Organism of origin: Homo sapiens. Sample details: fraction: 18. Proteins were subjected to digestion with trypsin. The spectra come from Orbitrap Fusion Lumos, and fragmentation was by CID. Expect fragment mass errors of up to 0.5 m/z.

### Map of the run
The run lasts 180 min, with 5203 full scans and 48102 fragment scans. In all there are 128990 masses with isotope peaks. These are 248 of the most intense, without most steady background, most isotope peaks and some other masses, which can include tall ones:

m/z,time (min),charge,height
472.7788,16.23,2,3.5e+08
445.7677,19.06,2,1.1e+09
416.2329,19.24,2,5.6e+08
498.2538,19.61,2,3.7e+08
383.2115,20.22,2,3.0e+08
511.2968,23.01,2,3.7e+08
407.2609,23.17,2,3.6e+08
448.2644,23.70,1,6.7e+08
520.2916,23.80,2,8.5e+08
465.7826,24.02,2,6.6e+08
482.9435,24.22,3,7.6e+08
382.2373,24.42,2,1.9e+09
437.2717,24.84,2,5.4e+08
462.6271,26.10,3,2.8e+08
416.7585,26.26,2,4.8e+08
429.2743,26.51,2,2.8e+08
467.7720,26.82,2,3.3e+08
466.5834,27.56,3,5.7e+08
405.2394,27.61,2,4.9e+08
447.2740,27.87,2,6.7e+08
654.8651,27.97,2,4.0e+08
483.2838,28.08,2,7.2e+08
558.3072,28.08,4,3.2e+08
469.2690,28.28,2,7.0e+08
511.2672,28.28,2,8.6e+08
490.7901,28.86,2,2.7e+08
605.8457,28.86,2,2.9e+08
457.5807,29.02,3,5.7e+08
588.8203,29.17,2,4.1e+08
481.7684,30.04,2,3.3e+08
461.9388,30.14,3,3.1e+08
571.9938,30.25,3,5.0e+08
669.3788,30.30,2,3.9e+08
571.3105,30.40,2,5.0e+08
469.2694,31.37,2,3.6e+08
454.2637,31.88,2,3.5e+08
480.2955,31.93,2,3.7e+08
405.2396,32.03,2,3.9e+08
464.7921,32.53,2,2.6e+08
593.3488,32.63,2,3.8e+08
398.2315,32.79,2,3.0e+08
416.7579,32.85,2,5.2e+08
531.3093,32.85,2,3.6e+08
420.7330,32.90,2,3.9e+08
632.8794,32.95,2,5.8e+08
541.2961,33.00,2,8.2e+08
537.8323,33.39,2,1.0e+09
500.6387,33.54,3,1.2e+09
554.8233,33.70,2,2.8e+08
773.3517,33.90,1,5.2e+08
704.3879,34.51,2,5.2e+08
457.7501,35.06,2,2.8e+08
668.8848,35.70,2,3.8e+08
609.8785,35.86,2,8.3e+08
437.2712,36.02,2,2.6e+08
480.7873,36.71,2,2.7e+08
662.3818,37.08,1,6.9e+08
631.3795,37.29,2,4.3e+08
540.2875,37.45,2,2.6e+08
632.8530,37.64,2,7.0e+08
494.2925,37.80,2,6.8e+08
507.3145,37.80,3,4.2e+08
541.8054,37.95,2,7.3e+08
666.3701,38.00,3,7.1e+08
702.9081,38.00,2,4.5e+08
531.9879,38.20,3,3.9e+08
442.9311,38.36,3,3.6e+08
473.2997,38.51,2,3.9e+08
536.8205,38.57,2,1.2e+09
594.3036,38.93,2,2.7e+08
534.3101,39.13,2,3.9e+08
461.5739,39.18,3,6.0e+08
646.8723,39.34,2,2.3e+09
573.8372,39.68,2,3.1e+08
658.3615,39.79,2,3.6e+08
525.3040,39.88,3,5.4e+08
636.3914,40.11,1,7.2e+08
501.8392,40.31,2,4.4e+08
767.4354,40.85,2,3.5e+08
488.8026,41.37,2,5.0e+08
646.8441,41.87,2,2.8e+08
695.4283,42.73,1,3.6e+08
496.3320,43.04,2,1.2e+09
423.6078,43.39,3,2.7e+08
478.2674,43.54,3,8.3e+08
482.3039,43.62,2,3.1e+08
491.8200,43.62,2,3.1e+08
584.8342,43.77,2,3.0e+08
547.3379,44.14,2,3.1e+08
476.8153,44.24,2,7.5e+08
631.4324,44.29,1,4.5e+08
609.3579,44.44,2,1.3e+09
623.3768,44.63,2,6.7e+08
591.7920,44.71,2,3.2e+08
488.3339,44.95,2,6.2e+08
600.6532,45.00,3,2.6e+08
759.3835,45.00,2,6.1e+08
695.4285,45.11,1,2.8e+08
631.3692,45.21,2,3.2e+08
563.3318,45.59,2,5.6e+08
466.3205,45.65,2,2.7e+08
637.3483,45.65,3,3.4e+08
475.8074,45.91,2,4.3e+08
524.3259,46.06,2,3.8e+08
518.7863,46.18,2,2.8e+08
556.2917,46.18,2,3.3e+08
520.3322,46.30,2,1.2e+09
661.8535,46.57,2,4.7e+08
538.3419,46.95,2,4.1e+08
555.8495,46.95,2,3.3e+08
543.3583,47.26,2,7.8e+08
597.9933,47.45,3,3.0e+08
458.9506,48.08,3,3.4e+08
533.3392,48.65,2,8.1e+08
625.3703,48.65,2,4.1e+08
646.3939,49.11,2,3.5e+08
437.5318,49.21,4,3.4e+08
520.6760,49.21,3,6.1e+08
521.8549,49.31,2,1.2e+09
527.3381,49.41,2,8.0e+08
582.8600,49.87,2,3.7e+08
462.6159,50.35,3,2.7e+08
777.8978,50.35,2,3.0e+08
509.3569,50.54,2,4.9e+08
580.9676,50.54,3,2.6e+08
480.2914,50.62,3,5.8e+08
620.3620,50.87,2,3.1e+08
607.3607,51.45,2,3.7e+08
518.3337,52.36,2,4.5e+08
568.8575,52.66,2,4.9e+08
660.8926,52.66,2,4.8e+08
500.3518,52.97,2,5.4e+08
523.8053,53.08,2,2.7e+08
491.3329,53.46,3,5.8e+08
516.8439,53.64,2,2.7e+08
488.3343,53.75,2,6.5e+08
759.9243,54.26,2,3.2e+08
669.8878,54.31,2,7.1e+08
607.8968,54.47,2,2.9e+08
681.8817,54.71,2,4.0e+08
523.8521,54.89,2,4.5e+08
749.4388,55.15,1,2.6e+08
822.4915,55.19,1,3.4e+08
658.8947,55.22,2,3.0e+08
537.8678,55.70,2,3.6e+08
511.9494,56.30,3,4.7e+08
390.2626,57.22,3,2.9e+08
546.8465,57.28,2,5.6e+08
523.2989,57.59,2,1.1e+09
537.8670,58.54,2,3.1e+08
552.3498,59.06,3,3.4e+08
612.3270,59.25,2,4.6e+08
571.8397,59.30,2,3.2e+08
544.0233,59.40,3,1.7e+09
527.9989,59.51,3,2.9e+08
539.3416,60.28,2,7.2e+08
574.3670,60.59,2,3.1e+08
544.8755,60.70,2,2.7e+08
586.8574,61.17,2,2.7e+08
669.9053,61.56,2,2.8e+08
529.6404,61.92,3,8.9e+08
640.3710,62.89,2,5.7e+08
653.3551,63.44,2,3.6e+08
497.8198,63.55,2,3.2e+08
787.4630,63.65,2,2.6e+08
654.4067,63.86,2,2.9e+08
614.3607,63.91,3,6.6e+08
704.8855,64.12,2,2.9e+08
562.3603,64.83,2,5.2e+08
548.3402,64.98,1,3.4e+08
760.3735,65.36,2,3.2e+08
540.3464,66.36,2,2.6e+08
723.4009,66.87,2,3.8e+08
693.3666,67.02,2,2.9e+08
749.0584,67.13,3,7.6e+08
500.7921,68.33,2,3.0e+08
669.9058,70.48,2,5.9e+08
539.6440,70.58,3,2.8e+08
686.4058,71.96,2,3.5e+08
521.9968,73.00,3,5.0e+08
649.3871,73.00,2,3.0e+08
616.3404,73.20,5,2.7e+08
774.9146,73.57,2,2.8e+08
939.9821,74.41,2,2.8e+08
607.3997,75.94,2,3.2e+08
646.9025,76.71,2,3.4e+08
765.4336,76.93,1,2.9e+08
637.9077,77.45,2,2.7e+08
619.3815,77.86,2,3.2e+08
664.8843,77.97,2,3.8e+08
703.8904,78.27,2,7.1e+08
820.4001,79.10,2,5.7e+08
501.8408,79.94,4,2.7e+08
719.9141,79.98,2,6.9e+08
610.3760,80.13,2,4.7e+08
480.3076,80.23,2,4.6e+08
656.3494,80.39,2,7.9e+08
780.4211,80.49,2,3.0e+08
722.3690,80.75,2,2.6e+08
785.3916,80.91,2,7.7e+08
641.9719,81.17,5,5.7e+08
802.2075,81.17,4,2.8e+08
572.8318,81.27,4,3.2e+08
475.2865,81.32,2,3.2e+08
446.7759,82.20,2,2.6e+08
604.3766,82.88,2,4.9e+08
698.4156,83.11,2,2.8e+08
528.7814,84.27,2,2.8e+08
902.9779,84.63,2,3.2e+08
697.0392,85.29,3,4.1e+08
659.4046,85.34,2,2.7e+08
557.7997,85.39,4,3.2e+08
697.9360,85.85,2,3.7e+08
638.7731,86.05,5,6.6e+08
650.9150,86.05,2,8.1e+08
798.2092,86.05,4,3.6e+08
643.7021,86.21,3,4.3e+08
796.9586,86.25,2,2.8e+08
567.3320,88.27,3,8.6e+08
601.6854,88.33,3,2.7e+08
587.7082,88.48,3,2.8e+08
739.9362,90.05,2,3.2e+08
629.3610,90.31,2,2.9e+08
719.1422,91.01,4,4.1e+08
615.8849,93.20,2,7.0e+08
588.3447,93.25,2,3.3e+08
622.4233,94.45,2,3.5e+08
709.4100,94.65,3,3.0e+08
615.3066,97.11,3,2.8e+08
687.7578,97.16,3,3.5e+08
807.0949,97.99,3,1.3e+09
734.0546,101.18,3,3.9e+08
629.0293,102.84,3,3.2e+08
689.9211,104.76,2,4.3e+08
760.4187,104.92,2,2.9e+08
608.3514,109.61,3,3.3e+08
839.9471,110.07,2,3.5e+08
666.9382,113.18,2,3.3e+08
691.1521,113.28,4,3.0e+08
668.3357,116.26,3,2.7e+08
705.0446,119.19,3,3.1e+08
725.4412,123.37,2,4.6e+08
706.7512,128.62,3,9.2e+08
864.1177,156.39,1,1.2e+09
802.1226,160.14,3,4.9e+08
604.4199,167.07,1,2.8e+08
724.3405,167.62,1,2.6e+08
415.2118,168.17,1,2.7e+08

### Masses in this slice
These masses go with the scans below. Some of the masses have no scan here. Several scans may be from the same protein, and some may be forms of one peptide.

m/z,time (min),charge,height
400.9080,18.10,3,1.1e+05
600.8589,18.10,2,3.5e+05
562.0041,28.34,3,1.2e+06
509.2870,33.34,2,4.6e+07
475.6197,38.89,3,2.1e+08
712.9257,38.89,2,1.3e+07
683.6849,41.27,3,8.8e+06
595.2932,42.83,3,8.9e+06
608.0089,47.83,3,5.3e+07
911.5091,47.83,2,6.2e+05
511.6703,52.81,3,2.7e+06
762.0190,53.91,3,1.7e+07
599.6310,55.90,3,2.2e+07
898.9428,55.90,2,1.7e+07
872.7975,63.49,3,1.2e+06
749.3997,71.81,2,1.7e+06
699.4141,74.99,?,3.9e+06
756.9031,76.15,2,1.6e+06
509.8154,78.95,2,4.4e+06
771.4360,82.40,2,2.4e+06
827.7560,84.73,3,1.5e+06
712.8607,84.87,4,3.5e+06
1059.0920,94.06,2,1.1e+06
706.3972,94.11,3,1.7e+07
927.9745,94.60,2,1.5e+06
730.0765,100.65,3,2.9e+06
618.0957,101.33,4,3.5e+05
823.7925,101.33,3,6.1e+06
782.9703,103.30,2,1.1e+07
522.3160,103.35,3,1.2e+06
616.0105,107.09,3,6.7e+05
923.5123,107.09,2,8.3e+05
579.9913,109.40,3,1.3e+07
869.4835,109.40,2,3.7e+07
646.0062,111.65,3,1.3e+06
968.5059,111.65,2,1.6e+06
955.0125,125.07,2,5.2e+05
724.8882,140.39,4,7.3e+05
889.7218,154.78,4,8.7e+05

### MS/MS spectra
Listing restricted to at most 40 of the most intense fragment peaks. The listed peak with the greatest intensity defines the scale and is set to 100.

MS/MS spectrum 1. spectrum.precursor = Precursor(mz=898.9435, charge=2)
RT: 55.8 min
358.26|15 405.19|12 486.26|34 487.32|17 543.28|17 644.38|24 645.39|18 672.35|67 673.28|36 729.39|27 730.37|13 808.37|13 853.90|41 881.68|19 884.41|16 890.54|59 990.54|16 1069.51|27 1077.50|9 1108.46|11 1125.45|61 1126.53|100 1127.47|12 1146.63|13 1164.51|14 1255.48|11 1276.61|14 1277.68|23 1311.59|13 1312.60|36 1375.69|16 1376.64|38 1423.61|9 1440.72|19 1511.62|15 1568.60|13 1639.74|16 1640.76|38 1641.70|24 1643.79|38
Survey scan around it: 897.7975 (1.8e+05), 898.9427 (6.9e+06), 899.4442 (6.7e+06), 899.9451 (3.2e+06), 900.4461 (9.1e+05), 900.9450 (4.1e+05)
Putative IDs:
* (+229.16)-GAQGEGPYSSLVSC(+57.02)R: 99%
Interpreted peaks: 358.26 is b2, 405.19 is y3-NH3 or y7++, 486.26 is b3, 543.28 is b4, 644.38 is a5, 672.35 is b5, 673.28 is b5 M+1, 729.39 is b6, 730.37 is b6 M+1, 808.37 is y7, 1108.46 is y10-NH3, 1125.45 is y10, 1276.61 is b11, 1311.59 is y12, 1375.69 is b12

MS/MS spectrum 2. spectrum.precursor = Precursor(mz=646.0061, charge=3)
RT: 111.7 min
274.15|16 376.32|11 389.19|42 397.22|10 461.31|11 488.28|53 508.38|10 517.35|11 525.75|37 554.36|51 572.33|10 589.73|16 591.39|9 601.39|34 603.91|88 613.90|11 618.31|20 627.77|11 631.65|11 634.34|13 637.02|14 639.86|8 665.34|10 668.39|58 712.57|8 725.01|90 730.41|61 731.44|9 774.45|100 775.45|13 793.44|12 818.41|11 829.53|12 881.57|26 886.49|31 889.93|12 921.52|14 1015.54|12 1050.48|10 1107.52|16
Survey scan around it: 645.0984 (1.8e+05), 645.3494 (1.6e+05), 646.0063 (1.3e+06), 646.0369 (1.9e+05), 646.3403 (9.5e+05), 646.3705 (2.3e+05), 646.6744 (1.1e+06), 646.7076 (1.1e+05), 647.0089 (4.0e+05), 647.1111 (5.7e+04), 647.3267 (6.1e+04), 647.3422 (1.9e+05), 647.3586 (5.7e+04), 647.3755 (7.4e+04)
Putative IDs:
* (+229.16)-GMVEFQEGVELVDVR: 99%
Interpreted peaks: 274.15 is y2, 389.19 is y3, 397.22 is b5++, 461.31 is b6++, 488.28 is y4, 508.38 is y9++, 517.35 is b3, 525.75 is b7++, 554.36 is b8++, 572.33 is y10++, 601.39 is y5, 603.91 is b9++, 618.31 is a4, 637.02 is y11-H2O++, 668.39 is b10++, 725.01 is b11++, 730.41 is y6, 731.44 is y6 M+1, 774.45 is b12++, 793.44 is b5, 829.53 is y7, 881.57 is b14++, 886.49 is y8, 921.52 is b6, 1015.54 is y9, 1050.48 is b7, 1107.52 is b8

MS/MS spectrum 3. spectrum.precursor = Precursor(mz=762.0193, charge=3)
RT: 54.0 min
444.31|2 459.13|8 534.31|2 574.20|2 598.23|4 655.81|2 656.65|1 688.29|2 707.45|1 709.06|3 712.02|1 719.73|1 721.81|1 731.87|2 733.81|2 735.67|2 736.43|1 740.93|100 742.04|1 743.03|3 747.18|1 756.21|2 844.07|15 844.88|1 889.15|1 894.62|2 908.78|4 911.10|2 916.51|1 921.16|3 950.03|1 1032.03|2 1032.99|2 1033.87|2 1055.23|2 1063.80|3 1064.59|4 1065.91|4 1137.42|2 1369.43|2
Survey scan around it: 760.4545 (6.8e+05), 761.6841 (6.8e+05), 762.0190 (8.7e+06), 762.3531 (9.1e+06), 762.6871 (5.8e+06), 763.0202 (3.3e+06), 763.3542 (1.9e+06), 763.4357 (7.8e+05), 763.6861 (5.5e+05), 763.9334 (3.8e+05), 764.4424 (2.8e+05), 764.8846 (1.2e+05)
Putative IDs:
* (+229.16)-VDK(+229.16)DC(+57.02)AYC(+57.02)TDEM(+15.99)FR: 99%
Interpreted peaks: 444.31 is b2, 459.13 is b4++, 574.20 is b6++, 598.23 is y4, 844.07 is b10++, 908.78 is b11++, 921.16 is y12++

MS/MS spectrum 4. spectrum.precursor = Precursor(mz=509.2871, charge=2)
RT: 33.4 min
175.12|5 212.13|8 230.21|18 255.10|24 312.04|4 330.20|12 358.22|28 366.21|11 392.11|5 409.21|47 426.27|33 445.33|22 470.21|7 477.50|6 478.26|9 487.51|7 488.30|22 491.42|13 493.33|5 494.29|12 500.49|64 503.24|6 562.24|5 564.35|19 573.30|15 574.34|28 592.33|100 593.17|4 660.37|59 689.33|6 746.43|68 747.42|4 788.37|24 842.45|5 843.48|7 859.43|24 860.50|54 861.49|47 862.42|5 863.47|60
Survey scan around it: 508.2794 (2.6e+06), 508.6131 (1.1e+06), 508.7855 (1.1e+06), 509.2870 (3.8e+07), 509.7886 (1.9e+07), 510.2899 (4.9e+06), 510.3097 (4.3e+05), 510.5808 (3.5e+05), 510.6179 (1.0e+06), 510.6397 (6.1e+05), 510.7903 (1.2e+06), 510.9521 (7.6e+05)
Putative IDs:
* (+229.16)-QSFPGPR: 98%
Interpreted peaks: 175.12 is y1, 255.10 is y2-NH3, 330.20 is a1, 358.22 is b1, 409.21 is y4-NH3, 426.27 is y4, 445.33 is b2, 500.49 is precursor-H2O++, 564.35 is a3, 573.30 is y5, 574.34 is b3-H2O, 592.33 is b3, 593.17 is b3 M+1, 660.37 is y6, 689.33 is b4, 746.43 is b5, 747.42 is b5 M+1, 843.48 is b6

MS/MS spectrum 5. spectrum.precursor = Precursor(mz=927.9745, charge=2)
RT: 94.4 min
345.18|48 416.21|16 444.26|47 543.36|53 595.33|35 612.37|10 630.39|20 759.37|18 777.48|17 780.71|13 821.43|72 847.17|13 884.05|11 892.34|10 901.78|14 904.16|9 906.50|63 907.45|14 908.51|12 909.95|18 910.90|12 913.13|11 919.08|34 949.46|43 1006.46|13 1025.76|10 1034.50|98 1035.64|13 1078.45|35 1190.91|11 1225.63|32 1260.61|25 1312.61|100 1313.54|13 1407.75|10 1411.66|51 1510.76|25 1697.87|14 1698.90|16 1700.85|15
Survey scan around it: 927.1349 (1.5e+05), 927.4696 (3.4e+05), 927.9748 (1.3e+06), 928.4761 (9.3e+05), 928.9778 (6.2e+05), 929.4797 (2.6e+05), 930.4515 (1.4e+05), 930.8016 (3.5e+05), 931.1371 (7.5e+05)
Putative IDs:
* (+229.16)-DVVSFEQPEFSVSR: 99%
Interpreted peaks: 345.18 is b1, 416.21 is a2, 444.26 is b2, 543.36 is b3, 595.33 is y5, 612.37 is b4-H2O, 630.39 is b4, 759.37 is b5-H2O, 777.48 is b5, 821.43 is y7, 906.50 is b6, 907.45 is b6 M+1, 919.08 is precursor-H2O++, 949.46 is y8, 1034.50 is b7, 1035.64 is b7 M+1, 1078.45 is y9, 1225.63 is y10, 1260.61 is b9, 1312.61 is y11, 1313.54 is y11 M+1, 1407.75 is b10, 1411.66 is y12, 1510.76 is y13

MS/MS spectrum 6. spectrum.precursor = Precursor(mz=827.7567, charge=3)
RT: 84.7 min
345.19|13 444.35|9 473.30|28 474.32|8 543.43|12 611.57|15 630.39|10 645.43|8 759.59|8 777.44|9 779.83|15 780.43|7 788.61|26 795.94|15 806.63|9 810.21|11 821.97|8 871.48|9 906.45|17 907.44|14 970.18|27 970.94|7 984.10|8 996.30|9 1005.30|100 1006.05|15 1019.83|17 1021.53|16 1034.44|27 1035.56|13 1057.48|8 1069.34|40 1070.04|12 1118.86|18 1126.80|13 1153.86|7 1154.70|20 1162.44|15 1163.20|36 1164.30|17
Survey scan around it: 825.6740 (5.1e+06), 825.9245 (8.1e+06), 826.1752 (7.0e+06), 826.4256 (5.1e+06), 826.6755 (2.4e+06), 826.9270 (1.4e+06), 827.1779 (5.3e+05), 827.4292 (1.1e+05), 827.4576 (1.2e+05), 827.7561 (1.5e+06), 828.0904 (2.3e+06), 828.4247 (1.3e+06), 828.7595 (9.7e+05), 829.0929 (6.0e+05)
Against scan 5, the neutral mass is about 626.31 Da heavier. Recurring here: that scan's b2, b3, b4, b5, b6 and b7.
Putative IDs:
* (+229.16)-DVVSFEQPEFSVSRGDQVAR: 99%
Interpreted peaks: 345.19 is y3 or b1, 444.35 is b2, 473.30 is y4, 474.32 is y4 M+1, 543.43 is b3, 611.57 is y11++, 630.39 is b4, 645.43 is y6, 777.44 is b5, 788.61 is y14++ or b12-H2O++, 821.97 is precursor-H2O+++, 871.48 is y8-NH3, 906.45 is b6, 970.18 is y17++, 1005.30 is b16++, 1019.83 is y18++, 1034.44 is b7, 1035.56 is b7 M+1, 1057.48 is y10-NH3, 1069.34 is y19++ or b17++, 1118.86 is b18++, 1153.86 is b19++

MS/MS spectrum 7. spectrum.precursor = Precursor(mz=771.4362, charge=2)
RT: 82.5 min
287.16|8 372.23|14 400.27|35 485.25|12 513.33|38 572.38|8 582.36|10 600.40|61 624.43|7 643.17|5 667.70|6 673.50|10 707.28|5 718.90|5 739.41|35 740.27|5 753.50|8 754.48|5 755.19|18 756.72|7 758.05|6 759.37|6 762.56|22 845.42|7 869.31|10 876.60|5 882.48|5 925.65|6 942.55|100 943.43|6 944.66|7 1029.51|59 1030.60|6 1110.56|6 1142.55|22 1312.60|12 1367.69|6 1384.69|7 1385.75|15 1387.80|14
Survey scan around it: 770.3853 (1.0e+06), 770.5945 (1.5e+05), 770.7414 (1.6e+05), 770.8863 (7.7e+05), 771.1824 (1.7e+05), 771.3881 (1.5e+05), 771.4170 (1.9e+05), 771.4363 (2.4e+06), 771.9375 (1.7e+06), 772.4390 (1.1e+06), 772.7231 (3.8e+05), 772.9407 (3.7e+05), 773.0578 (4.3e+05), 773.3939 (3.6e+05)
Putative IDs:
* (+229.16)-GLLSPPMGQSGLR: 99%
Interpreted peaks: 287.16 is b1, 372.23 is a2, 400.27 is b2, 485.25 is a3, 513.33 is b3, 572.38 is a4, 582.36 is b4-H2O, 600.40 is b4, 762.56 is precursor-H2O++, 845.42 is y8, 925.65 is b7, 942.55 is y9, 943.43 is y9 M+1, 1029.51 is y10, 1030.60 is y10 M+1, 1110.56 is b9, 1142.55 is y11, 1367.69 is b12

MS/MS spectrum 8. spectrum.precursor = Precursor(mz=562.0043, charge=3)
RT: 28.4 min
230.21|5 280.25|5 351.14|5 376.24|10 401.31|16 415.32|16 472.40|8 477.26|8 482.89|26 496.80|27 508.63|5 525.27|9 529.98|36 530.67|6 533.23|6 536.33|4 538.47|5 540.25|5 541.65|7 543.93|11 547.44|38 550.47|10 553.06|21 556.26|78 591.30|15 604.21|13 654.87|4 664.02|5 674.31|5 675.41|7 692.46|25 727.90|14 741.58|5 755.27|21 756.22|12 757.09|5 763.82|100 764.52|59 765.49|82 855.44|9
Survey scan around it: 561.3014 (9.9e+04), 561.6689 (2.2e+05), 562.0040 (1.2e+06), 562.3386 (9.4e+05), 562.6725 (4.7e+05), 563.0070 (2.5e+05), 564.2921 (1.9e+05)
Putative IDs:
* (+229.16)-K(+229.16)NQYTNTK(+229.16): 99%
Interpreted peaks: 351.14 is b2++, 376.24 is y1, 415.32 is b3++, 477.26 is y2, 496.80 is b4++, 538.47 is b5-H2O++, 540.25 is y7-H2O++, 547.44 is b5++, 556.26 is precursor-H2O+++, 591.30 is y3, 604.21 is b6++, 654.87 is b7++, 675.41 is y4-NH3, 692.46 is y4, 855.44 is y5

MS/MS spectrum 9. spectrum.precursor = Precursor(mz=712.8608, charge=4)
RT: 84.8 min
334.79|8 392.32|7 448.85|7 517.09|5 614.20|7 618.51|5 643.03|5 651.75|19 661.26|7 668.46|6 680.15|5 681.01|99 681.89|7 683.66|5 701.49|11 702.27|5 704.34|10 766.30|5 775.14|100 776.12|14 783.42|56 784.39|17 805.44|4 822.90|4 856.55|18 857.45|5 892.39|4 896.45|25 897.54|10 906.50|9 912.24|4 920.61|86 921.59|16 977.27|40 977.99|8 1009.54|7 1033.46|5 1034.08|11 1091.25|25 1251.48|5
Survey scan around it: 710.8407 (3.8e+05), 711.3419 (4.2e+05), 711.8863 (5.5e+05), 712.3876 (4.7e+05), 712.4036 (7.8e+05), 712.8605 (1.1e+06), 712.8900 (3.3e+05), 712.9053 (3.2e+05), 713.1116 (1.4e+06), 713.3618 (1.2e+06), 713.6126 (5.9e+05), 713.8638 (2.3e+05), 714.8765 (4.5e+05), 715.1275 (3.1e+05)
Putative IDs:
* (+229.16)-C(+57.02)ERPLQGYSVEYQLLN(+0.98)GGELHR: 90%
Interpreted peaks: 334.79 is y6++, 392.32 is y7++, 448.85 is y8++, 668.46 is y6, 701.49 is b10-H2O++, 775.14 is b11++, 783.42 is y7, 784.39 is y7 M+1, 856.55 is b12++, 896.45 is y8, 897.54 is y8 M+1, 920.61 is b13++, 977.27 is b14++, 1009.54 is y9, 1033.46 is b15++, 1091.25 is b16++

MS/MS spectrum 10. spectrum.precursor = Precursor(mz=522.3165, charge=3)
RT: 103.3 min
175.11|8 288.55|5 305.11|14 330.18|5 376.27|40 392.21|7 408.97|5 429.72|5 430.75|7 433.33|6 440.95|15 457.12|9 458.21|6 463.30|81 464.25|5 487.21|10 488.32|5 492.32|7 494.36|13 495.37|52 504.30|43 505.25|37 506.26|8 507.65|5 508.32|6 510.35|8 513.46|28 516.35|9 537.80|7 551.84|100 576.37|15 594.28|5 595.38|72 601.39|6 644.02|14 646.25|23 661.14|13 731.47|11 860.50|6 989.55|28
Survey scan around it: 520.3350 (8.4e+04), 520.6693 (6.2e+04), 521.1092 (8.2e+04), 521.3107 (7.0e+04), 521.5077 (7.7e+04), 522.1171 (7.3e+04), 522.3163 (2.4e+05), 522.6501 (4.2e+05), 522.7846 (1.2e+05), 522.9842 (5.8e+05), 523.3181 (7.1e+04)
Putative IDs:
* (+229.16)-FLLQEEISK(+229.16): 99%
Interpreted peaks: 376.27 is y1, 430.75 is b5++, 463.30 is y2, 464.25 is y2 M+1, 495.37 is b6++, 516.35 is precursor-H2O+++, 551.84 is b7++, 576.37 is y3, 731.47 is b4, 860.50 is b5, 989.55 is b6

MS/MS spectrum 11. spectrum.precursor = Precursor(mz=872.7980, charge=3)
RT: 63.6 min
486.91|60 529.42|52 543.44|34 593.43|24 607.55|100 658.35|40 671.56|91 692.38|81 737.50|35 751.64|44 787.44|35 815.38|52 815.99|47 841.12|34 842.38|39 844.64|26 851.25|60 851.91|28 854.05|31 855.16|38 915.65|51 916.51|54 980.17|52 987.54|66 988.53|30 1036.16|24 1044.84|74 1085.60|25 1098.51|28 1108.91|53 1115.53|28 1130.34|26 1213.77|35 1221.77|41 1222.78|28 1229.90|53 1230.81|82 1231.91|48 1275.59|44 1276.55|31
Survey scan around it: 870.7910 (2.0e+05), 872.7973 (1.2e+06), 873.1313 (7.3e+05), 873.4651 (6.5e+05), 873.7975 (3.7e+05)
Putative IDs:
* (+229.16)-QK(+229.16)EQLQQC(+57.02)QAEEEAGLLR: 99%
Interpreted peaks: 486.91 is b4++, 529.42 is y5, 543.44 is b5++, 607.55 is b6++, 658.35 is y6, 671.56 is b7++, 751.64 is b8++, 787.44 is y7, 815.38 is b9++, 844.64 is b3, 851.25 is b10++, 915.65 is b11++, 916.51 is y8, 980.17 is b12++, 987.54 is y9, 988.53 is y9 M+1, 1044.84 is b13++, 1085.60 is b5, 1098.51 is y10-NH3, 1108.91 is b15++, 1115.53 is y10, 1130.34 is y17++, 1213.77 is b6, 1221.77 is b17++, 1275.59 is y11, 1276.55 is y11 M+1

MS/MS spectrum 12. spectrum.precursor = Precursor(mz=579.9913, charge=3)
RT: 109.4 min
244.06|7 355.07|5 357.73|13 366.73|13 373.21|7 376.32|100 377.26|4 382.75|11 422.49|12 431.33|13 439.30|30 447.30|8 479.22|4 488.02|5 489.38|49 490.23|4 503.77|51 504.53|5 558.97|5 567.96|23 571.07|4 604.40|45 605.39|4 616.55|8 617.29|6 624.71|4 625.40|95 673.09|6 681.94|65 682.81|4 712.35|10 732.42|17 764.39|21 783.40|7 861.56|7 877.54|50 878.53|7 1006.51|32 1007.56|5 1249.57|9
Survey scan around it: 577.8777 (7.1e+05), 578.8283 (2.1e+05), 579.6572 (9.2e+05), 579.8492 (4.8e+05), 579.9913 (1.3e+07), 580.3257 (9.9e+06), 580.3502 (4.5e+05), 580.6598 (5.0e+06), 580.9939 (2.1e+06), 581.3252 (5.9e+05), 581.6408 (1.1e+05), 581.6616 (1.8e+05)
Putative IDs:
* (+229.16)-LNC(+57.02)FLEQDLK(+229.16): 99%
Interpreted peaks: 357.73 is y4-H2O++, 366.73 is y4++, 376.32 is y1, 377.26 is y1 M+1, 382.75 is b4++, 422.49 is y5-H2O++, 431.33 is y5++, 439.30 is b5++ or b2-H2O, 488.02 is y6++, 489.38 is y2, 490.23 is y2 M+1, 503.77 is b6++, 558.97 is b7-H2O++, 567.96 is b7++, 604.40 is y3, 605.39 is y3 M+1, 616.55 is b8-H2O++, 617.29 is b3, 625.40 is b8++, 673.09 is b9-H2O++, 681.94 is b9++, 732.42 is y4, 764.39 is b4, 861.56 is y5, 877.54 is b5, 878.53 is b5 M+1, 1006.51 is b6, 1007.56 is b6 M+1, 1249.57 is b8

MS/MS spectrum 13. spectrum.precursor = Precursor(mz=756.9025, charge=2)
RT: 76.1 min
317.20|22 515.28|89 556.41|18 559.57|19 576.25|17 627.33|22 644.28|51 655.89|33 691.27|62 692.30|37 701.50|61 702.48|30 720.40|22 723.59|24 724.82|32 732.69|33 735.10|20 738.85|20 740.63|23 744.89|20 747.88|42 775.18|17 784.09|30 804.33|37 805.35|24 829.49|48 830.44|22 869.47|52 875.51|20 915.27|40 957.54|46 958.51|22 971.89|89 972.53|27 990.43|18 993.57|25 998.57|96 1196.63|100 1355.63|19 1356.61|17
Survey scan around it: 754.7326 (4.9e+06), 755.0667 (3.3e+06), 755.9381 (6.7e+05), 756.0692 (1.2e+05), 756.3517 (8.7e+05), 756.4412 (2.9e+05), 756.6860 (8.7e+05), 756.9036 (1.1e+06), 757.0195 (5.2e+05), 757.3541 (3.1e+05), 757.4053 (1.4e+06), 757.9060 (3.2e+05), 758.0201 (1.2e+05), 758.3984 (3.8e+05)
Putative IDs:
* (+229.16)-SPAAAIEEPWGR: 99%
Interpreted peaks: 317.20 is b1, 515.28 is y4, 556.41 is b4, 627.33 is b5, 644.28 is y5, 747.88 is precursor-H2O++, 869.47 is b7, 957.54 is y8, 958.51 is y8 M+1, 998.57 is b8, 1196.63 is y11

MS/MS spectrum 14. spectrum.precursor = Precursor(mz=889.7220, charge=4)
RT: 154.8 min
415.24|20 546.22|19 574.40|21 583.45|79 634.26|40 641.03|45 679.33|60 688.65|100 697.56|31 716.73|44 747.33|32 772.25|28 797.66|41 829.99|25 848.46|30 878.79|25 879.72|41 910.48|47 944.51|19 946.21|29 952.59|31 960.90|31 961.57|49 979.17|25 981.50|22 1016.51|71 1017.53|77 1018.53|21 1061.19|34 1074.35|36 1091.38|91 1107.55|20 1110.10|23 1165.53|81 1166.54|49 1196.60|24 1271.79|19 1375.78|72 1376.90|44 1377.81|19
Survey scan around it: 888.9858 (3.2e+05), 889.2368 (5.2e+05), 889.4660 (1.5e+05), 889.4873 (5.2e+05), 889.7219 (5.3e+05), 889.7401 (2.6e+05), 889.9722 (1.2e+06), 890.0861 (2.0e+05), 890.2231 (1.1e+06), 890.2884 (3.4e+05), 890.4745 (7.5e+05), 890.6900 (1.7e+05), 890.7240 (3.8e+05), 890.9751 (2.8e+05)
Putative IDs:
* (+229.16)-VALALC(+47.98)LGK(+229.16)PADVYLIDEPSAYLDSEQR: 90%
Interpreted peaks: 415.24 is y3-NH3, 583.45 is y10++, 634.26 is y5, 688.65 is b9++, 697.56 is b5, 747.33 is y6, 829.99 is b12++, 848.46 is b6, 879.72 is b13++, 910.48 is y7, 944.51 is b7-NH3, 960.90 is b14++, 961.57 is b7, 981.50 is y8, 1017.53 is b15++, 1074.35 is b16++, 1091.38 is y19++, 1165.53 is y10, 1166.54 is y10 M+1, 1196.60 is b18++, 1375.78 is b9, 1376.90 is b9 M+1

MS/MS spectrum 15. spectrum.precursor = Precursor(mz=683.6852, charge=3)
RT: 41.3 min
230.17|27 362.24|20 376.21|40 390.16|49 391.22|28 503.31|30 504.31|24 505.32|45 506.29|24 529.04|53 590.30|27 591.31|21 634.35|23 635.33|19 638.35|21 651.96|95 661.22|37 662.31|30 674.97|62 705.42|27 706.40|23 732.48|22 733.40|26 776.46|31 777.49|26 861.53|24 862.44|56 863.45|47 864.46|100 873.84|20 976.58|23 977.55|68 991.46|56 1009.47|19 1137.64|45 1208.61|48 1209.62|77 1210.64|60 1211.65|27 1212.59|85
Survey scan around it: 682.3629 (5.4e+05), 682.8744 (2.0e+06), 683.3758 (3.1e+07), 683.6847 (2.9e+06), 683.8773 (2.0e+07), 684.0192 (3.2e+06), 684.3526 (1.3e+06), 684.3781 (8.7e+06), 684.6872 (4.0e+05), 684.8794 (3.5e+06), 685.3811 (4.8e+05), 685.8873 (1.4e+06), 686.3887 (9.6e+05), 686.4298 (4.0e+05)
Putative IDs:
* (+229.16)-RLSLGQGDSTEAATEER: 60%
* (+229.16)-PPPPDEFLDC(+57.02)FQK(+229.16) at M+1: 15%
Another sequence also explains some of the peaks.
Interpreted peaks (first sequence): 529.04 is b8++, 638.35 is y12-H2O++, 732.48 is y14++, 864.46 is b15-H2O++, 873.84 is b15++

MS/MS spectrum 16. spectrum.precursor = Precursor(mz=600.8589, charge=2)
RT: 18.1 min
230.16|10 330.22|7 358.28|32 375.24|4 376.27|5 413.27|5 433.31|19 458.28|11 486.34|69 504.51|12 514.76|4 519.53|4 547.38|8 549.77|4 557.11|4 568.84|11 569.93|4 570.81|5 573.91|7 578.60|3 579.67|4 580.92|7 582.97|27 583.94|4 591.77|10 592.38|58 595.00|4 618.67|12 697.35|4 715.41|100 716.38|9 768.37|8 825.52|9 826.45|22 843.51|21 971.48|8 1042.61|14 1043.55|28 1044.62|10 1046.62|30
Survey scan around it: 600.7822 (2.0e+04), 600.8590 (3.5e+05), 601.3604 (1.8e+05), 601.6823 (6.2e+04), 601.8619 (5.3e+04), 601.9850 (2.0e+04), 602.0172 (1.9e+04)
Putative IDs:
* (+229.16)-QQPNAGK(+229.16): 99%
Interpreted peaks: 330.22 is a1, 376.27 is y1, 433.31 is y2, 458.28 is a2, 486.34 is b2, 504.51 is y3, 591.77 is precursor-H2O++, 618.67 is y4, 697.35 is b4, 715.41 is y5, 716.38 is y5 M+1, 768.37 is b5, 825.52 is b6, 826.45 is y6-NH3, 843.51 is y6

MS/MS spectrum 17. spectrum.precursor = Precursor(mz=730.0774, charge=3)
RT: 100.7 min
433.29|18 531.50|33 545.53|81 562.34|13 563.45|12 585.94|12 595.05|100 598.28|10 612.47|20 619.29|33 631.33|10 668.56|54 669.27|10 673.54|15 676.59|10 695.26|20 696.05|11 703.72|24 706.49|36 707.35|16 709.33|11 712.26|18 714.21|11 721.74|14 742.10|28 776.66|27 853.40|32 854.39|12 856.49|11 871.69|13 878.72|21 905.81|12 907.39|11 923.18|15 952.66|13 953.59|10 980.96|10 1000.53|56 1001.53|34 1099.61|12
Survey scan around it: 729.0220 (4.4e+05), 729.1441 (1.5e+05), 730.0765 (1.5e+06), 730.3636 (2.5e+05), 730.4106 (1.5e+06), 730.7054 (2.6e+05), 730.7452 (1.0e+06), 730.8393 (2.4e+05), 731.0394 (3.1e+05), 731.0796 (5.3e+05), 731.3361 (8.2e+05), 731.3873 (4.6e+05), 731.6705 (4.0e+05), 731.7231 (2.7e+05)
Putative IDs:
* (+229.16)-IGIVPQDHVFFSGEGK(+229.16): 99%
Interpreted peaks: 433.29 is y2, 545.53 is b8++, 562.34 is y3, 585.94 is b9-H2O++, 595.05 is b9++, 612.47 is b4, 619.29 is y4, 668.56 is b10++, 676.59 is y10++, 706.49 is y5, 707.35 is y5 M+1, 742.10 is b11++, 776.66 is b12-H2O++, 853.40 is y6, 854.39 is y6 M+1, 878.72 is b14++, 952.66 is b7, 953.59 is b7 M+1, 1000.53 is y7, 1001.53 is y7 M+1, 1099.61 is y8

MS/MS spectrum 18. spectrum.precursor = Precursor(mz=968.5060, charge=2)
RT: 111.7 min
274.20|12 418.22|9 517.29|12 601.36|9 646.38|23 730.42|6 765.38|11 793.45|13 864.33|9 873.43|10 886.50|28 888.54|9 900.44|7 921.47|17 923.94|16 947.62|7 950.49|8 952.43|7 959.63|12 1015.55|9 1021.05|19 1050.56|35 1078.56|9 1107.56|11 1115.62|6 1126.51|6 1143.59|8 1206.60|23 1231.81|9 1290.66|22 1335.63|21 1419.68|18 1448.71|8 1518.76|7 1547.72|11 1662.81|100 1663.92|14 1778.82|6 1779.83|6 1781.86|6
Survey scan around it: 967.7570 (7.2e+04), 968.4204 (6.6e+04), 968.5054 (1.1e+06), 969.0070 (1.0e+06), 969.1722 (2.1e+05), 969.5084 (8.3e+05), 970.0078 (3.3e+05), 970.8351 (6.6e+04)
Same neutral mass as scan 2, at another charge and at about the same time. The peaks in common include that scan's b6, b7, b8, y2, y5, y6, y8 and y9.
Putative IDs:
* (+229.16)-GMVEFQEGVELVDVR: 99%
Interpreted peaks: 274.20 is y2, 418.22 is b2, 517.29 is b3, 601.36 is y5, 646.38 is b4, 730.42 is y6, 765.38 is a5, 793.45 is b5, 886.50 is y8, 921.47 is b6, 959.63 is precursor-H2O++, 1015.55 is y9, 1050.56 is b7, 1107.56 is b8, 1126.51 is y10-NH3, 1143.59 is y10, 1206.60 is b9, 1290.66 is y11, 1335.63 is b10, 1419.68 is y12, 1448.71 is b11, 1518.76 is y13, 1547.72 is b12, 1662.81 is b13, 1663.92 is b13 M+1

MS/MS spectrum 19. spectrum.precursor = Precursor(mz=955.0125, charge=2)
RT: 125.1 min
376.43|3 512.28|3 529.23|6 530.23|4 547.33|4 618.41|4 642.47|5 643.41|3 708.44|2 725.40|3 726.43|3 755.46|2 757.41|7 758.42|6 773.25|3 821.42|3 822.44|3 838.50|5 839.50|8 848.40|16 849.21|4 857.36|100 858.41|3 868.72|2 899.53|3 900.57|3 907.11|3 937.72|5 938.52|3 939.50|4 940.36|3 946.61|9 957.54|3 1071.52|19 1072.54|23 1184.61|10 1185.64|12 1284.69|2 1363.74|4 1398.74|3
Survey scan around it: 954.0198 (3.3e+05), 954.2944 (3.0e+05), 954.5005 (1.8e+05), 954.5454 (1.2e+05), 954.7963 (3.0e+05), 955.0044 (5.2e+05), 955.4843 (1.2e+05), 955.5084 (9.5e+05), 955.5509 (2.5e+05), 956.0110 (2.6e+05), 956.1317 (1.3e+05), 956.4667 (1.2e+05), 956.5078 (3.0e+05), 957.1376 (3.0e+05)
Putative IDs: none found

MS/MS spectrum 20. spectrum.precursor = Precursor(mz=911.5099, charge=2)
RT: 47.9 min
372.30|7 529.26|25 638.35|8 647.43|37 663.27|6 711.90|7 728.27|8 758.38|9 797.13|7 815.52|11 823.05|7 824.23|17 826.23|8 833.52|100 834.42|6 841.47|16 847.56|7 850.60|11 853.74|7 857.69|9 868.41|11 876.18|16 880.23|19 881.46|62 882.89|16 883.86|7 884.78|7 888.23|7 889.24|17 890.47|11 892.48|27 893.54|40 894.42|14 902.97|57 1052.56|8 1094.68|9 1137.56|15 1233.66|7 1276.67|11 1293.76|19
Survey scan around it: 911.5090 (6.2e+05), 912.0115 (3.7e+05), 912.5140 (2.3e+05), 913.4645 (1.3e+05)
Putative IDs:
* (+229.16)-GLEPSGAPRPNLTQR: 99%
Interpreted peaks: 372.30 is a2, 529.26 is b3, 638.35 is y12-H2O++, 647.43 is y12++, 711.90 is y13++, 728.27 is y6, 841.47 is b7, 884.78 is y7, 902.97 is precursor-H2O++, 1052.56 is y9, 1094.68 is b9, 1276.67 is y12-NH3, 1293.76 is y12

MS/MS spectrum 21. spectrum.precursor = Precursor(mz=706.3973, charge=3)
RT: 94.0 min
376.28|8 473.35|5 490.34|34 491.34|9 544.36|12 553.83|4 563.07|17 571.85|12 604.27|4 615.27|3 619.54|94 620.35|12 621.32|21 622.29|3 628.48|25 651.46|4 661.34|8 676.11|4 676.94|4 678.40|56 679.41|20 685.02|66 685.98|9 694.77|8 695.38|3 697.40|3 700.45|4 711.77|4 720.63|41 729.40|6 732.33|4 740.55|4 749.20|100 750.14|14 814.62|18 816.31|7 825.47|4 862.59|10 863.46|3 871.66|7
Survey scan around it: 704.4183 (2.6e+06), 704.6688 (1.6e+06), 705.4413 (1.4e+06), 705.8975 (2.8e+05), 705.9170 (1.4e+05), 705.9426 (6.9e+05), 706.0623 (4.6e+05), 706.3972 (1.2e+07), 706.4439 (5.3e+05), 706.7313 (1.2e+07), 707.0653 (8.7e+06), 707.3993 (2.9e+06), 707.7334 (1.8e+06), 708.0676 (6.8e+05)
Putative IDs:
* (+229.16)-NTVANSPQTLLAGMNK(+229.16): 99%
Interpreted peaks: 376.28 is y1, 473.35 is y2-NH3, 490.34 is y2, 491.34 is y2 M+1, 544.36 is b3, 563.07 is b9-H2O++, 571.85 is b9++, 615.27 is b4, 619.54 is b10-H2O++, 621.32 is y3, 622.29 is y3 M+1, 628.48 is b10++, 651.46 is y10++, 661.34 is y4-NH3, 678.40 is y4, 679.41 is y4 M+1, 685.02 is b11++, 720.63 is b12++, 729.40 is b5, 749.20 is b13++, 814.62 is b14++, 816.31 is b6, 862.59 is y6, 863.46 is y6 M+1

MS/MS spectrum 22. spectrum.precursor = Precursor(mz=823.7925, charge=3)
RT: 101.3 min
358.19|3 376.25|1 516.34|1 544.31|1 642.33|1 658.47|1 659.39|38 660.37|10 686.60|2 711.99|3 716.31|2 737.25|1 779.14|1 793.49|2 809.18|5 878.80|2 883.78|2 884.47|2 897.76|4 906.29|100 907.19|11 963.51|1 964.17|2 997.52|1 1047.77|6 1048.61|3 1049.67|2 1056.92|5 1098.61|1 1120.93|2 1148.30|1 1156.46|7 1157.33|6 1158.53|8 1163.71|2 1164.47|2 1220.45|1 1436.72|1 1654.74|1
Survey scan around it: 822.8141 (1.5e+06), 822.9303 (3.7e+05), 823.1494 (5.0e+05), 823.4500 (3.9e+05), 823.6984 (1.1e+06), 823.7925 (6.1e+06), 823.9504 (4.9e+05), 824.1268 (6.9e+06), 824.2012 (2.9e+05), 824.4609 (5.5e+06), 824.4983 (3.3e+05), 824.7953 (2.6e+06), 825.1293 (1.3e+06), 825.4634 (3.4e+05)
Putative IDs:
* (+229.16)-QWDPQLTPARPQGLFEK(+229.16): 99%
Interpreted peaks: 358.19 is b1, 544.31 is b2, 659.39 is b3, 660.37 is b3 M+1, 686.60 is y10++, 711.99 is b10++, 793.49 is y12++, 884.47 is b5, 906.29 is y14++, 997.52 is b6, 1056.92 is y16++, 1098.61 is b7

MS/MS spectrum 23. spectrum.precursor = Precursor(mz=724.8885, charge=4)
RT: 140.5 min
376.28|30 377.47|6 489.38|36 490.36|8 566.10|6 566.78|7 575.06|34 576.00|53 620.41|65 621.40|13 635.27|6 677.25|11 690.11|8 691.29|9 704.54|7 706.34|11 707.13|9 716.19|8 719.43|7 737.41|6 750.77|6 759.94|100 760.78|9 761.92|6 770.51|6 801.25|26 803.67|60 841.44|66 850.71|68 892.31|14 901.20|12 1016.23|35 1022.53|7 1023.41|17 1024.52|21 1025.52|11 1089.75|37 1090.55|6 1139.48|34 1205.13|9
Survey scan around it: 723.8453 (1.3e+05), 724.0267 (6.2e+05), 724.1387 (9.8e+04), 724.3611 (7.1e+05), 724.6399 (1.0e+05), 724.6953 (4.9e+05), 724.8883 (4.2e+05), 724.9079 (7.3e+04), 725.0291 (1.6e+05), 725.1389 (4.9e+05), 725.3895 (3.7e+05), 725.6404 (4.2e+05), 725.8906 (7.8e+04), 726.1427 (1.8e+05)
Putative IDs:
* (+229.16)-SINPLGGFVHYGEVTN(+0.98)DFVMLK(+229.16): 50%
* (+229.16)-SIN(+0.98)PLGGFVHYGEVTNDFVMLK(+229.16): 25%
Same sequence; the site is what is uncertain.
Interpreted peaks (first sequence): 376.28 is y1, 377.47 is y1 M+1, 489.38 is y2, 490.36 is y2 M+1, 620.41 is y3, 621.40 is y3 M+1, 677.25 is y15+++, 719.43 is y4, 737.41 is b5-NH3, 801.25 is b13++, 850.71 is b14++, 892.31 is y13++ or b15-H2O++, 901.20 is b15++, 1016.23 is b17++, 1089.75 is b18++, 1139.48 is b19++

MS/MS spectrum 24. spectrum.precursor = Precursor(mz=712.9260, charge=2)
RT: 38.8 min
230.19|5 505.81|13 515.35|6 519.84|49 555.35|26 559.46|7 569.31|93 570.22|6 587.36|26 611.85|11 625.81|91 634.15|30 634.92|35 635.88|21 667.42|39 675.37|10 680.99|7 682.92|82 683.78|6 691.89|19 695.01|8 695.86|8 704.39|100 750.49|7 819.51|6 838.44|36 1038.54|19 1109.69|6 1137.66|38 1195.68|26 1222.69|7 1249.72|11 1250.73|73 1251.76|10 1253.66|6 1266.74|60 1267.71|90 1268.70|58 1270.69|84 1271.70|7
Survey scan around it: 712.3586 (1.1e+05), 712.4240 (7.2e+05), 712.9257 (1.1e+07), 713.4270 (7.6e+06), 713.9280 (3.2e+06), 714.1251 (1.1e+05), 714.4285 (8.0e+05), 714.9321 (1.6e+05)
Putative IDs:
* (+229.16)-K(+229.16)YC(+57.02)QVIR: 99%
Interpreted peaks: 515.35 is y4, 519.84 is b4++, 559.46 is a1, 569.31 is b5++, 587.36 is b1, 625.81 is b6++, 675.37 is y5, 704.39 is precursor-H2O++, 750.49 is b2, 838.44 is y6, 1038.54 is b4, 1109.69 is a5, 1137.66 is b5, 1222.69 is a6, 1250.73 is b6, 1251.76 is b6 M+1

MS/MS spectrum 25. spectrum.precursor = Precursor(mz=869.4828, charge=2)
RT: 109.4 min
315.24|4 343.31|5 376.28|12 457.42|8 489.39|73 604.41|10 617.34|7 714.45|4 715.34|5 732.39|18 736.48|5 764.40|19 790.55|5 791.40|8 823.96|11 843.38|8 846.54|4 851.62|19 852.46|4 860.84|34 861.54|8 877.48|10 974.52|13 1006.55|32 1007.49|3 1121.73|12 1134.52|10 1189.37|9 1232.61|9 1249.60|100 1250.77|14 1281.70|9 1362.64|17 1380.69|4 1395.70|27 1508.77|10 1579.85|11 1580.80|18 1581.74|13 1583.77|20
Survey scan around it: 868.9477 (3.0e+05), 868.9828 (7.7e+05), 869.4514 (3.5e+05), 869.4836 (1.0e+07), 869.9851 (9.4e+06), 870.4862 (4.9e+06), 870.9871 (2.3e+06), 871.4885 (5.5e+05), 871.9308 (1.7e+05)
The same neutral mass as scan 12, in a different charge state and at about the same time. The peaks in common include scan 12's b5, b6, b8, y1, y2, y3, y4 and y5.
Putative IDs:
* (+229.16)-LNC(+57.02)FLEQDLK(+229.16): 99%
Interpreted peaks: 315.24 is a1, 343.31 is b1, 376.28 is y1, 457.42 is b2, 489.39 is y2, 604.41 is y3, 617.34 is b3, 714.45 is y4-H2O, 715.34 is y4-NH3, 732.39 is y4, 736.48 is a4, 764.40 is b4, 843.38 is y5-H2O, 860.84 is precursor-H2O++, 861.54 is y5, 877.48 is b5, 974.52 is y6, 1006.55 is b6, 1007.49 is b6 M+1, 1121.73 is y7, 1134.52 is b7, 1232.61 is b8-NH3, 1249.60 is b8, 1250.77 is b8 M+1, 1281.70 is y8, 1362.64 is b9, 1395.70 is y9

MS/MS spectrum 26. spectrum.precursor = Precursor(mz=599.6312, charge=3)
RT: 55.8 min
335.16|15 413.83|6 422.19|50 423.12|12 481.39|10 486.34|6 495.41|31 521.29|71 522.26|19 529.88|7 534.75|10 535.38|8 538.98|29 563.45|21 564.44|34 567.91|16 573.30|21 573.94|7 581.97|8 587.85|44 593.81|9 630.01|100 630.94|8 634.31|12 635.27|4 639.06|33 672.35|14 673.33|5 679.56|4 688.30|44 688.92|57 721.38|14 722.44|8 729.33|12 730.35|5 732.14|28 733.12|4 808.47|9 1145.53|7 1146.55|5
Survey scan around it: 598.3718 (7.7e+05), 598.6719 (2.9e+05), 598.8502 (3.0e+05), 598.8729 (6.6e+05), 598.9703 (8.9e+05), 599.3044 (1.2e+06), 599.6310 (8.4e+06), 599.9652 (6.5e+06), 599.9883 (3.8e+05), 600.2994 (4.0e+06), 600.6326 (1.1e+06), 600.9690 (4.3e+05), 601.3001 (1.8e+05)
Putative IDs:
* (+229.16)-GAQGEGPYSSLVSC(+57.02)R: 99%
Interpreted peaks: 335.16 is y2, 413.83 is b7++, 422.19 is y3, 423.12 is y3 M+1, 495.41 is b8++, 521.29 is y4, 522.26 is y4 M+1, 529.88 is b9-H2O++, 534.75 is y9++, 538.98 is b9++, 563.45 is y10++, 573.30 is b10-H2O++, 593.81 is precursor-H2O+++, 630.01 is b11-H2O++, 634.31 is y5, 635.27 is y5 M+1, 639.06 is b11++, 672.35 is b5, 673.33 is b5 M+1, 679.56 is b12-H2O++, 688.30 is b12++, 721.38 is y6, 722.44 is y6 M+1, 729.33 is b6, 730.35 is b6 M+1, 732.14 is b13++, 808.47 is y7 or b7-H2O, 1145.53 is b10-H2O

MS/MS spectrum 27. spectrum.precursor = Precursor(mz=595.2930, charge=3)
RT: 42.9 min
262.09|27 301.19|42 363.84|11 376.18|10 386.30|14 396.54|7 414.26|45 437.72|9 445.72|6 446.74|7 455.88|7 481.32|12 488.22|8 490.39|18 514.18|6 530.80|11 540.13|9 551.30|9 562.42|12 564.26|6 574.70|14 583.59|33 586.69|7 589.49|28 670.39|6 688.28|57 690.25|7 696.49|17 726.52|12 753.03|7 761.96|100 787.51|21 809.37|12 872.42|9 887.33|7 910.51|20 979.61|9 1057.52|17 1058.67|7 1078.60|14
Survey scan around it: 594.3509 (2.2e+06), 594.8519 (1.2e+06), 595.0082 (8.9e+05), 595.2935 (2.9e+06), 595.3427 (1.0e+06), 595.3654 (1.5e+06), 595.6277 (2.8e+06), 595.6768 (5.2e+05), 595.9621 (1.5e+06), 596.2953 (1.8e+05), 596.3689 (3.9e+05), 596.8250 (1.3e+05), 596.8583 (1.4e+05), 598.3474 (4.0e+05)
Putative IDs:
* (+229.16)-DYSTLTSVSSHDSR: 99%
Interpreted peaks: 262.09 is y2, 301.19 is y5++, 363.84 is y10+++, 437.72 is y8++, 455.88 is b6++, 488.22 is y9++, 490.39 is b7-H2O++ or b2-H2O, 514.18 is y4, 583.59 is b9-H2O++, 589.49 is precursor-H2O+++, 670.39 is y6-H2O, 688.28 is y6, 696.49 is b4, 753.03 is b12-H2O++, 761.96 is b12++, 787.51 is y7, 809.37 is b5, 910.51 is b6, 1078.60 is b8-H2O

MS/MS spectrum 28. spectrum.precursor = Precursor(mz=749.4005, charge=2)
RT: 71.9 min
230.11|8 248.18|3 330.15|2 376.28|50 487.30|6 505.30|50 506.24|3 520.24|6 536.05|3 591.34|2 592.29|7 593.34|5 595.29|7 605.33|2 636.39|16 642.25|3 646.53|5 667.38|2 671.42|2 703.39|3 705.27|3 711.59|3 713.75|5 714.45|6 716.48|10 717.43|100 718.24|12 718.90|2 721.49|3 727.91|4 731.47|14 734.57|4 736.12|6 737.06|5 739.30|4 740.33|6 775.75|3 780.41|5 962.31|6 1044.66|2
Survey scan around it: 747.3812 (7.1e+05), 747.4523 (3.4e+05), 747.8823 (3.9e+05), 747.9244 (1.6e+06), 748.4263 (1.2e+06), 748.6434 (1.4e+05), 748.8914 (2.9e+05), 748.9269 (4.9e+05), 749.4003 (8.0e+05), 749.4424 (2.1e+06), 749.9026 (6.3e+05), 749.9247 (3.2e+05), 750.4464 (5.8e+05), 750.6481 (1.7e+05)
Putative IDs:
* (+229.16)-NFNLPM(+15.99)C(+57.02)K(+229.16): 35%
Interpreted peaks: 376.28 is y1, 536.05 is y2, 605.33 is b3, 740.33 is precursor-H2O++, 780.41 is y4, 962.31 is b6

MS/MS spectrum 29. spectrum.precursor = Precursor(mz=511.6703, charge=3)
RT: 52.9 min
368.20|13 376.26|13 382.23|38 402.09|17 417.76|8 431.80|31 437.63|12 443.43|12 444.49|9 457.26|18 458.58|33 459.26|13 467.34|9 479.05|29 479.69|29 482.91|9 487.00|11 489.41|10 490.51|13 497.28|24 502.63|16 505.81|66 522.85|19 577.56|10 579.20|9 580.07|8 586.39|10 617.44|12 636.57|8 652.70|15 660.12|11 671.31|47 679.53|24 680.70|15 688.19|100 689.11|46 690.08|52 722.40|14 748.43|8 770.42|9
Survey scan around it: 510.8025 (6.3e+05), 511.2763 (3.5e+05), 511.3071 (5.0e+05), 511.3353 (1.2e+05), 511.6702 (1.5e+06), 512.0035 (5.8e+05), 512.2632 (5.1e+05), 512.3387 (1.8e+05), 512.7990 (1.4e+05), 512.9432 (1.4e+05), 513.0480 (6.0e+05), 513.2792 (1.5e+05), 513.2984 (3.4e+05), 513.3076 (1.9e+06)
Putative IDs:
* (+229.16)-SK(+229.16)ELQIK(+229.16): 90%
Interpreted peaks: 376.26 is y1, 458.58 is b4++, 489.41 is y2, 505.81 is precursor-H2O+++, 522.85 is b5++, 617.44 is y3

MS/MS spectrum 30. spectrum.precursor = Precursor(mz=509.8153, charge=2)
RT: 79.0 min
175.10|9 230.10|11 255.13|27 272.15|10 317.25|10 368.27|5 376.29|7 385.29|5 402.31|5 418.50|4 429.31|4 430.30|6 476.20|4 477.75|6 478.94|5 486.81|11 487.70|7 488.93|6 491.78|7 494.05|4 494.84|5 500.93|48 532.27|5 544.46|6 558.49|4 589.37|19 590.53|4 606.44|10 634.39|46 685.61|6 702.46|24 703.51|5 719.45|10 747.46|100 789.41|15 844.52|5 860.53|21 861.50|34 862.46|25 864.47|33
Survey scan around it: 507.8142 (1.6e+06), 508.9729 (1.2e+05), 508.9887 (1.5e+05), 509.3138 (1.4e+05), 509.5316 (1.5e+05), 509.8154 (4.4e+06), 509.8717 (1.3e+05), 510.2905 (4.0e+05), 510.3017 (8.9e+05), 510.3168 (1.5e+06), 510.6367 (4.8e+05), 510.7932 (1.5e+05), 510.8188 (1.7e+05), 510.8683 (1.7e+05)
Putative IDs:
* (+229.16)-SLGFLPR: 99%
Interpreted peaks: 175.10 is y1, 255.13 is y2-NH3, 272.15 is y2, 317.25 is b1, 368.27 is y3-NH3, 385.29 is y3, 402.31 is a2, 430.30 is b2, 500.93 is precursor-H2O++, 532.27 is y4, 589.37 is y5, 590.53 is y5 M+1, 606.44 is a4, 634.39 is b4, 702.46 is y6, 703.51 is y6 M+1, 719.45 is a5, 747.46 is b5, 844.52 is b6

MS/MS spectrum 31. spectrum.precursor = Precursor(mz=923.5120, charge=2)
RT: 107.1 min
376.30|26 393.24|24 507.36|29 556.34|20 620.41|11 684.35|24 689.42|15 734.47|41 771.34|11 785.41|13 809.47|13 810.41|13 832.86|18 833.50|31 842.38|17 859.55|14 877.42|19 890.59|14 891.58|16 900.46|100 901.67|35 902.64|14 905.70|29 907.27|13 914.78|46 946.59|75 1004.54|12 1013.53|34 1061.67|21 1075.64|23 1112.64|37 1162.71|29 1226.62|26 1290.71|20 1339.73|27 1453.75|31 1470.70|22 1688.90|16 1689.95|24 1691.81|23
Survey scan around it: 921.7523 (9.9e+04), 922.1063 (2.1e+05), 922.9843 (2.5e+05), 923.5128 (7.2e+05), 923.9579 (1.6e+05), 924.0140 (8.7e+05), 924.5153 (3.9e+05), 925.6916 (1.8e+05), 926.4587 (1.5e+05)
Putative IDs:
* (+229.16)-YYQTDLVNIMK(+229.16): 99%
Interpreted peaks: 376.30 is y1, 393.24 is b1, 507.36 is y2, 556.34 is b2, 620.41 is y3, 684.35 is b3, 734.47 is y4, 785.41 is b4, 833.50 is y5, 900.46 is b5, 914.78 is precursor-H2O++, 946.59 is y6, 1013.53 is b6, 1061.67 is y7, 1112.64 is b7, 1162.71 is y8, 1226.62 is b8, 1290.71 is y9, 1339.73 is b9, 1453.75 is y10, 1470.70 is b10

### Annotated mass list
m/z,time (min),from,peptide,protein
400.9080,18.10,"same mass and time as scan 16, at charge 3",(+229.16)-QQPNAGK(+229.16),ITGB4
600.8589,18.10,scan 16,(+229.16)-QQPNAGK(+229.16),ITGB4
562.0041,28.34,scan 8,(+229.16)-K(+229.16)NQYTNTK(+229.16),RBM27
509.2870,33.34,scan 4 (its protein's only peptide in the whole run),(+229.16)-QSFPGPR,PROSER2 (rests on one peptide)
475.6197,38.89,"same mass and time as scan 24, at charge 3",(+229.16)-K(+229.16)YC(+57.02)QVIR,RPL3
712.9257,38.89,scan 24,(+229.16)-K(+229.16)YC(+57.02)QVIR,RPL3
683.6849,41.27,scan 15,(+229.16)-RLSLGQGDSTEAATEER (uncertain),"FAM83H, if the peptide is right"
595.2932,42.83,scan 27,(+229.16)-DYSTLTSVSSHDSR,ITGB4
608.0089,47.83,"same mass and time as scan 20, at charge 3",(+229.16)-GLEPSGAPRPNLTQR,FAM83H
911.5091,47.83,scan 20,(+229.16)-GLEPSGAPRPNLTQR,FAM83H
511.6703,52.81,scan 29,(+229.16)-SK(+229.16)ELQIK(+229.16),TAOK2 (or a close relative)
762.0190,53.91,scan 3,(+229.16)-VDK(+229.16)DC(+57.02)AYC(+57.02)TDEM(+15.99)FR,ITGB4
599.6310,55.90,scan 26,(+229.16)-GAQGEGPYSSLVSC(+57.02)R,ITGB4
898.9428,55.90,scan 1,(+229.16)-GAQGEGPYSSLVSC(+57.02)R,ITGB4
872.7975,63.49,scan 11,(+229.16)-QK(+229.16)EQLQQC(+57.02)QAEEEAGLLR,TAOK2 (or a close relative)
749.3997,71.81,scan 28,(+229.16)-NFNLPM(+15.99)C(+57.02)K(+229.16) (only a guess),"OXCT1, if the peptide is right"
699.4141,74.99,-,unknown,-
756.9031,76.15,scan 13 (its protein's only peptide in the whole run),(+229.16)-SPAAAIEEPWGR,ARMC5 (rests on one peptide)
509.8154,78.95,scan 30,(+229.16)-SLGFLPR,RPL3
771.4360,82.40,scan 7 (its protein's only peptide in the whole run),(+229.16)-GLLSPPMGQSGLR,BCL9L (rests on one peptide)
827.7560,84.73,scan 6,(+229.16)-DVVSFEQPEFSVSRGDQVAR,ITGB4
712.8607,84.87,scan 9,(+229.16)-C(+57.02)ERPLQGYSVEYQLLN(+0.98)GGELHR,ITGB4
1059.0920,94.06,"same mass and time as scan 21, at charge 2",(+229.16)-NTVANSPQTLLAGMNK(+229.16),ABCE1
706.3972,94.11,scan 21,(+229.16)-NTVANSPQTLLAGMNK(+229.16),ABCE1
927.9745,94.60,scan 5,(+229.16)-DVVSFEQPEFSVSR,ITGB4
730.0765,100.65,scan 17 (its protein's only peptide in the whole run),(+229.16)-IGIVPQDHVFFSGEGK(+229.16),B3GNT5 (rests on one peptide)
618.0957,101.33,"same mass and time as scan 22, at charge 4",(+229.16)-QWDPQLTPARPQGLFEK(+229.16),FAM83H
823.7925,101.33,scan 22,(+229.16)-QWDPQLTPARPQGLFEK(+229.16),FAM83H
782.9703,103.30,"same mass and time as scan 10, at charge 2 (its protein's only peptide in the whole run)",(+229.16)-FLLQEEISK(+229.16),CASP8 (rests on one peptide)
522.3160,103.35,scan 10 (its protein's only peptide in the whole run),(+229.16)-FLLQEEISK(+229.16),CASP8 (rests on one peptide)
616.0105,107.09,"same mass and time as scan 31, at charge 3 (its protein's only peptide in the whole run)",(+229.16)-YYQTDLVNIMK(+229.16),FCHSD2 (rests on one peptide)
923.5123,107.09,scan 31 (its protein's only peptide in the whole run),(+229.16)-YYQTDLVNIMK(+229.16),FCHSD2 (rests on one peptide)
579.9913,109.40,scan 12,(+229.16)-LNC(+57.02)FLEQDLK(+229.16),KIF11
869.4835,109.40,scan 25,(+229.16)-LNC(+57.02)FLEQDLK(+229.16),KIF11
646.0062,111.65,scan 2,(+229.16)-GMVEFQEGVELVDVR,ITGB4
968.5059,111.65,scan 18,(+229.16)-GMVEFQEGVELVDVR,ITGB4
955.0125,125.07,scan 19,unknown,-
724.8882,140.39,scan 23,(+229.16)-SINPLGGFVHYGEVTN(+0.98)DFVMLK(+229.16) (only a guess),"RPL3, if the peptide is right"
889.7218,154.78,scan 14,(+229.16)-VALALC(+47.98)LGK(+229.16)PADVYLIDEPSAYLDSEQR,ABCE1

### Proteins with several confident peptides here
- Scans 1, 2, 3, 5, 6, 9, 16, 18, 26 and 27: 8 peptides of Integrin beta-4 (ITGB4, P16144). These scans cover residues 44-57, 871-877, 931-945, 990-1009, 1200-1214, 1509-1522 and 1553-1574 of its 1822 residues.
- Scans 11 and 29: 2 peptides of Isoform 2 of Serine/threonine-protein kinase TAO2 (TAOK2, Q9UL54-2). These scans cover residues 616-633 and 745-751 of its 1049 residues. Each could also come from a close relative.
- Scans 14 and 21: 2 peptides of ATP-binding cassette sub-family E member 1 (ABCE1, P61221). These scans cover residues 470-497 and 542-557 of its 599 residues.
- Scans 20 and 22: 2 peptides of Protein FAM83H (FAM83H, Q6ZRV2). These scans cover residues 459-475 and 533-547 of its 1179 residues. Scan 15 may belong here too.
- Scans 24 and 30: 2 peptides of Large ribosomal subunit protein uL3 (RPL3, P39023). These scans cover residues 13-19 and 155-161 of its 403 residues. Scan 23 may belong here too.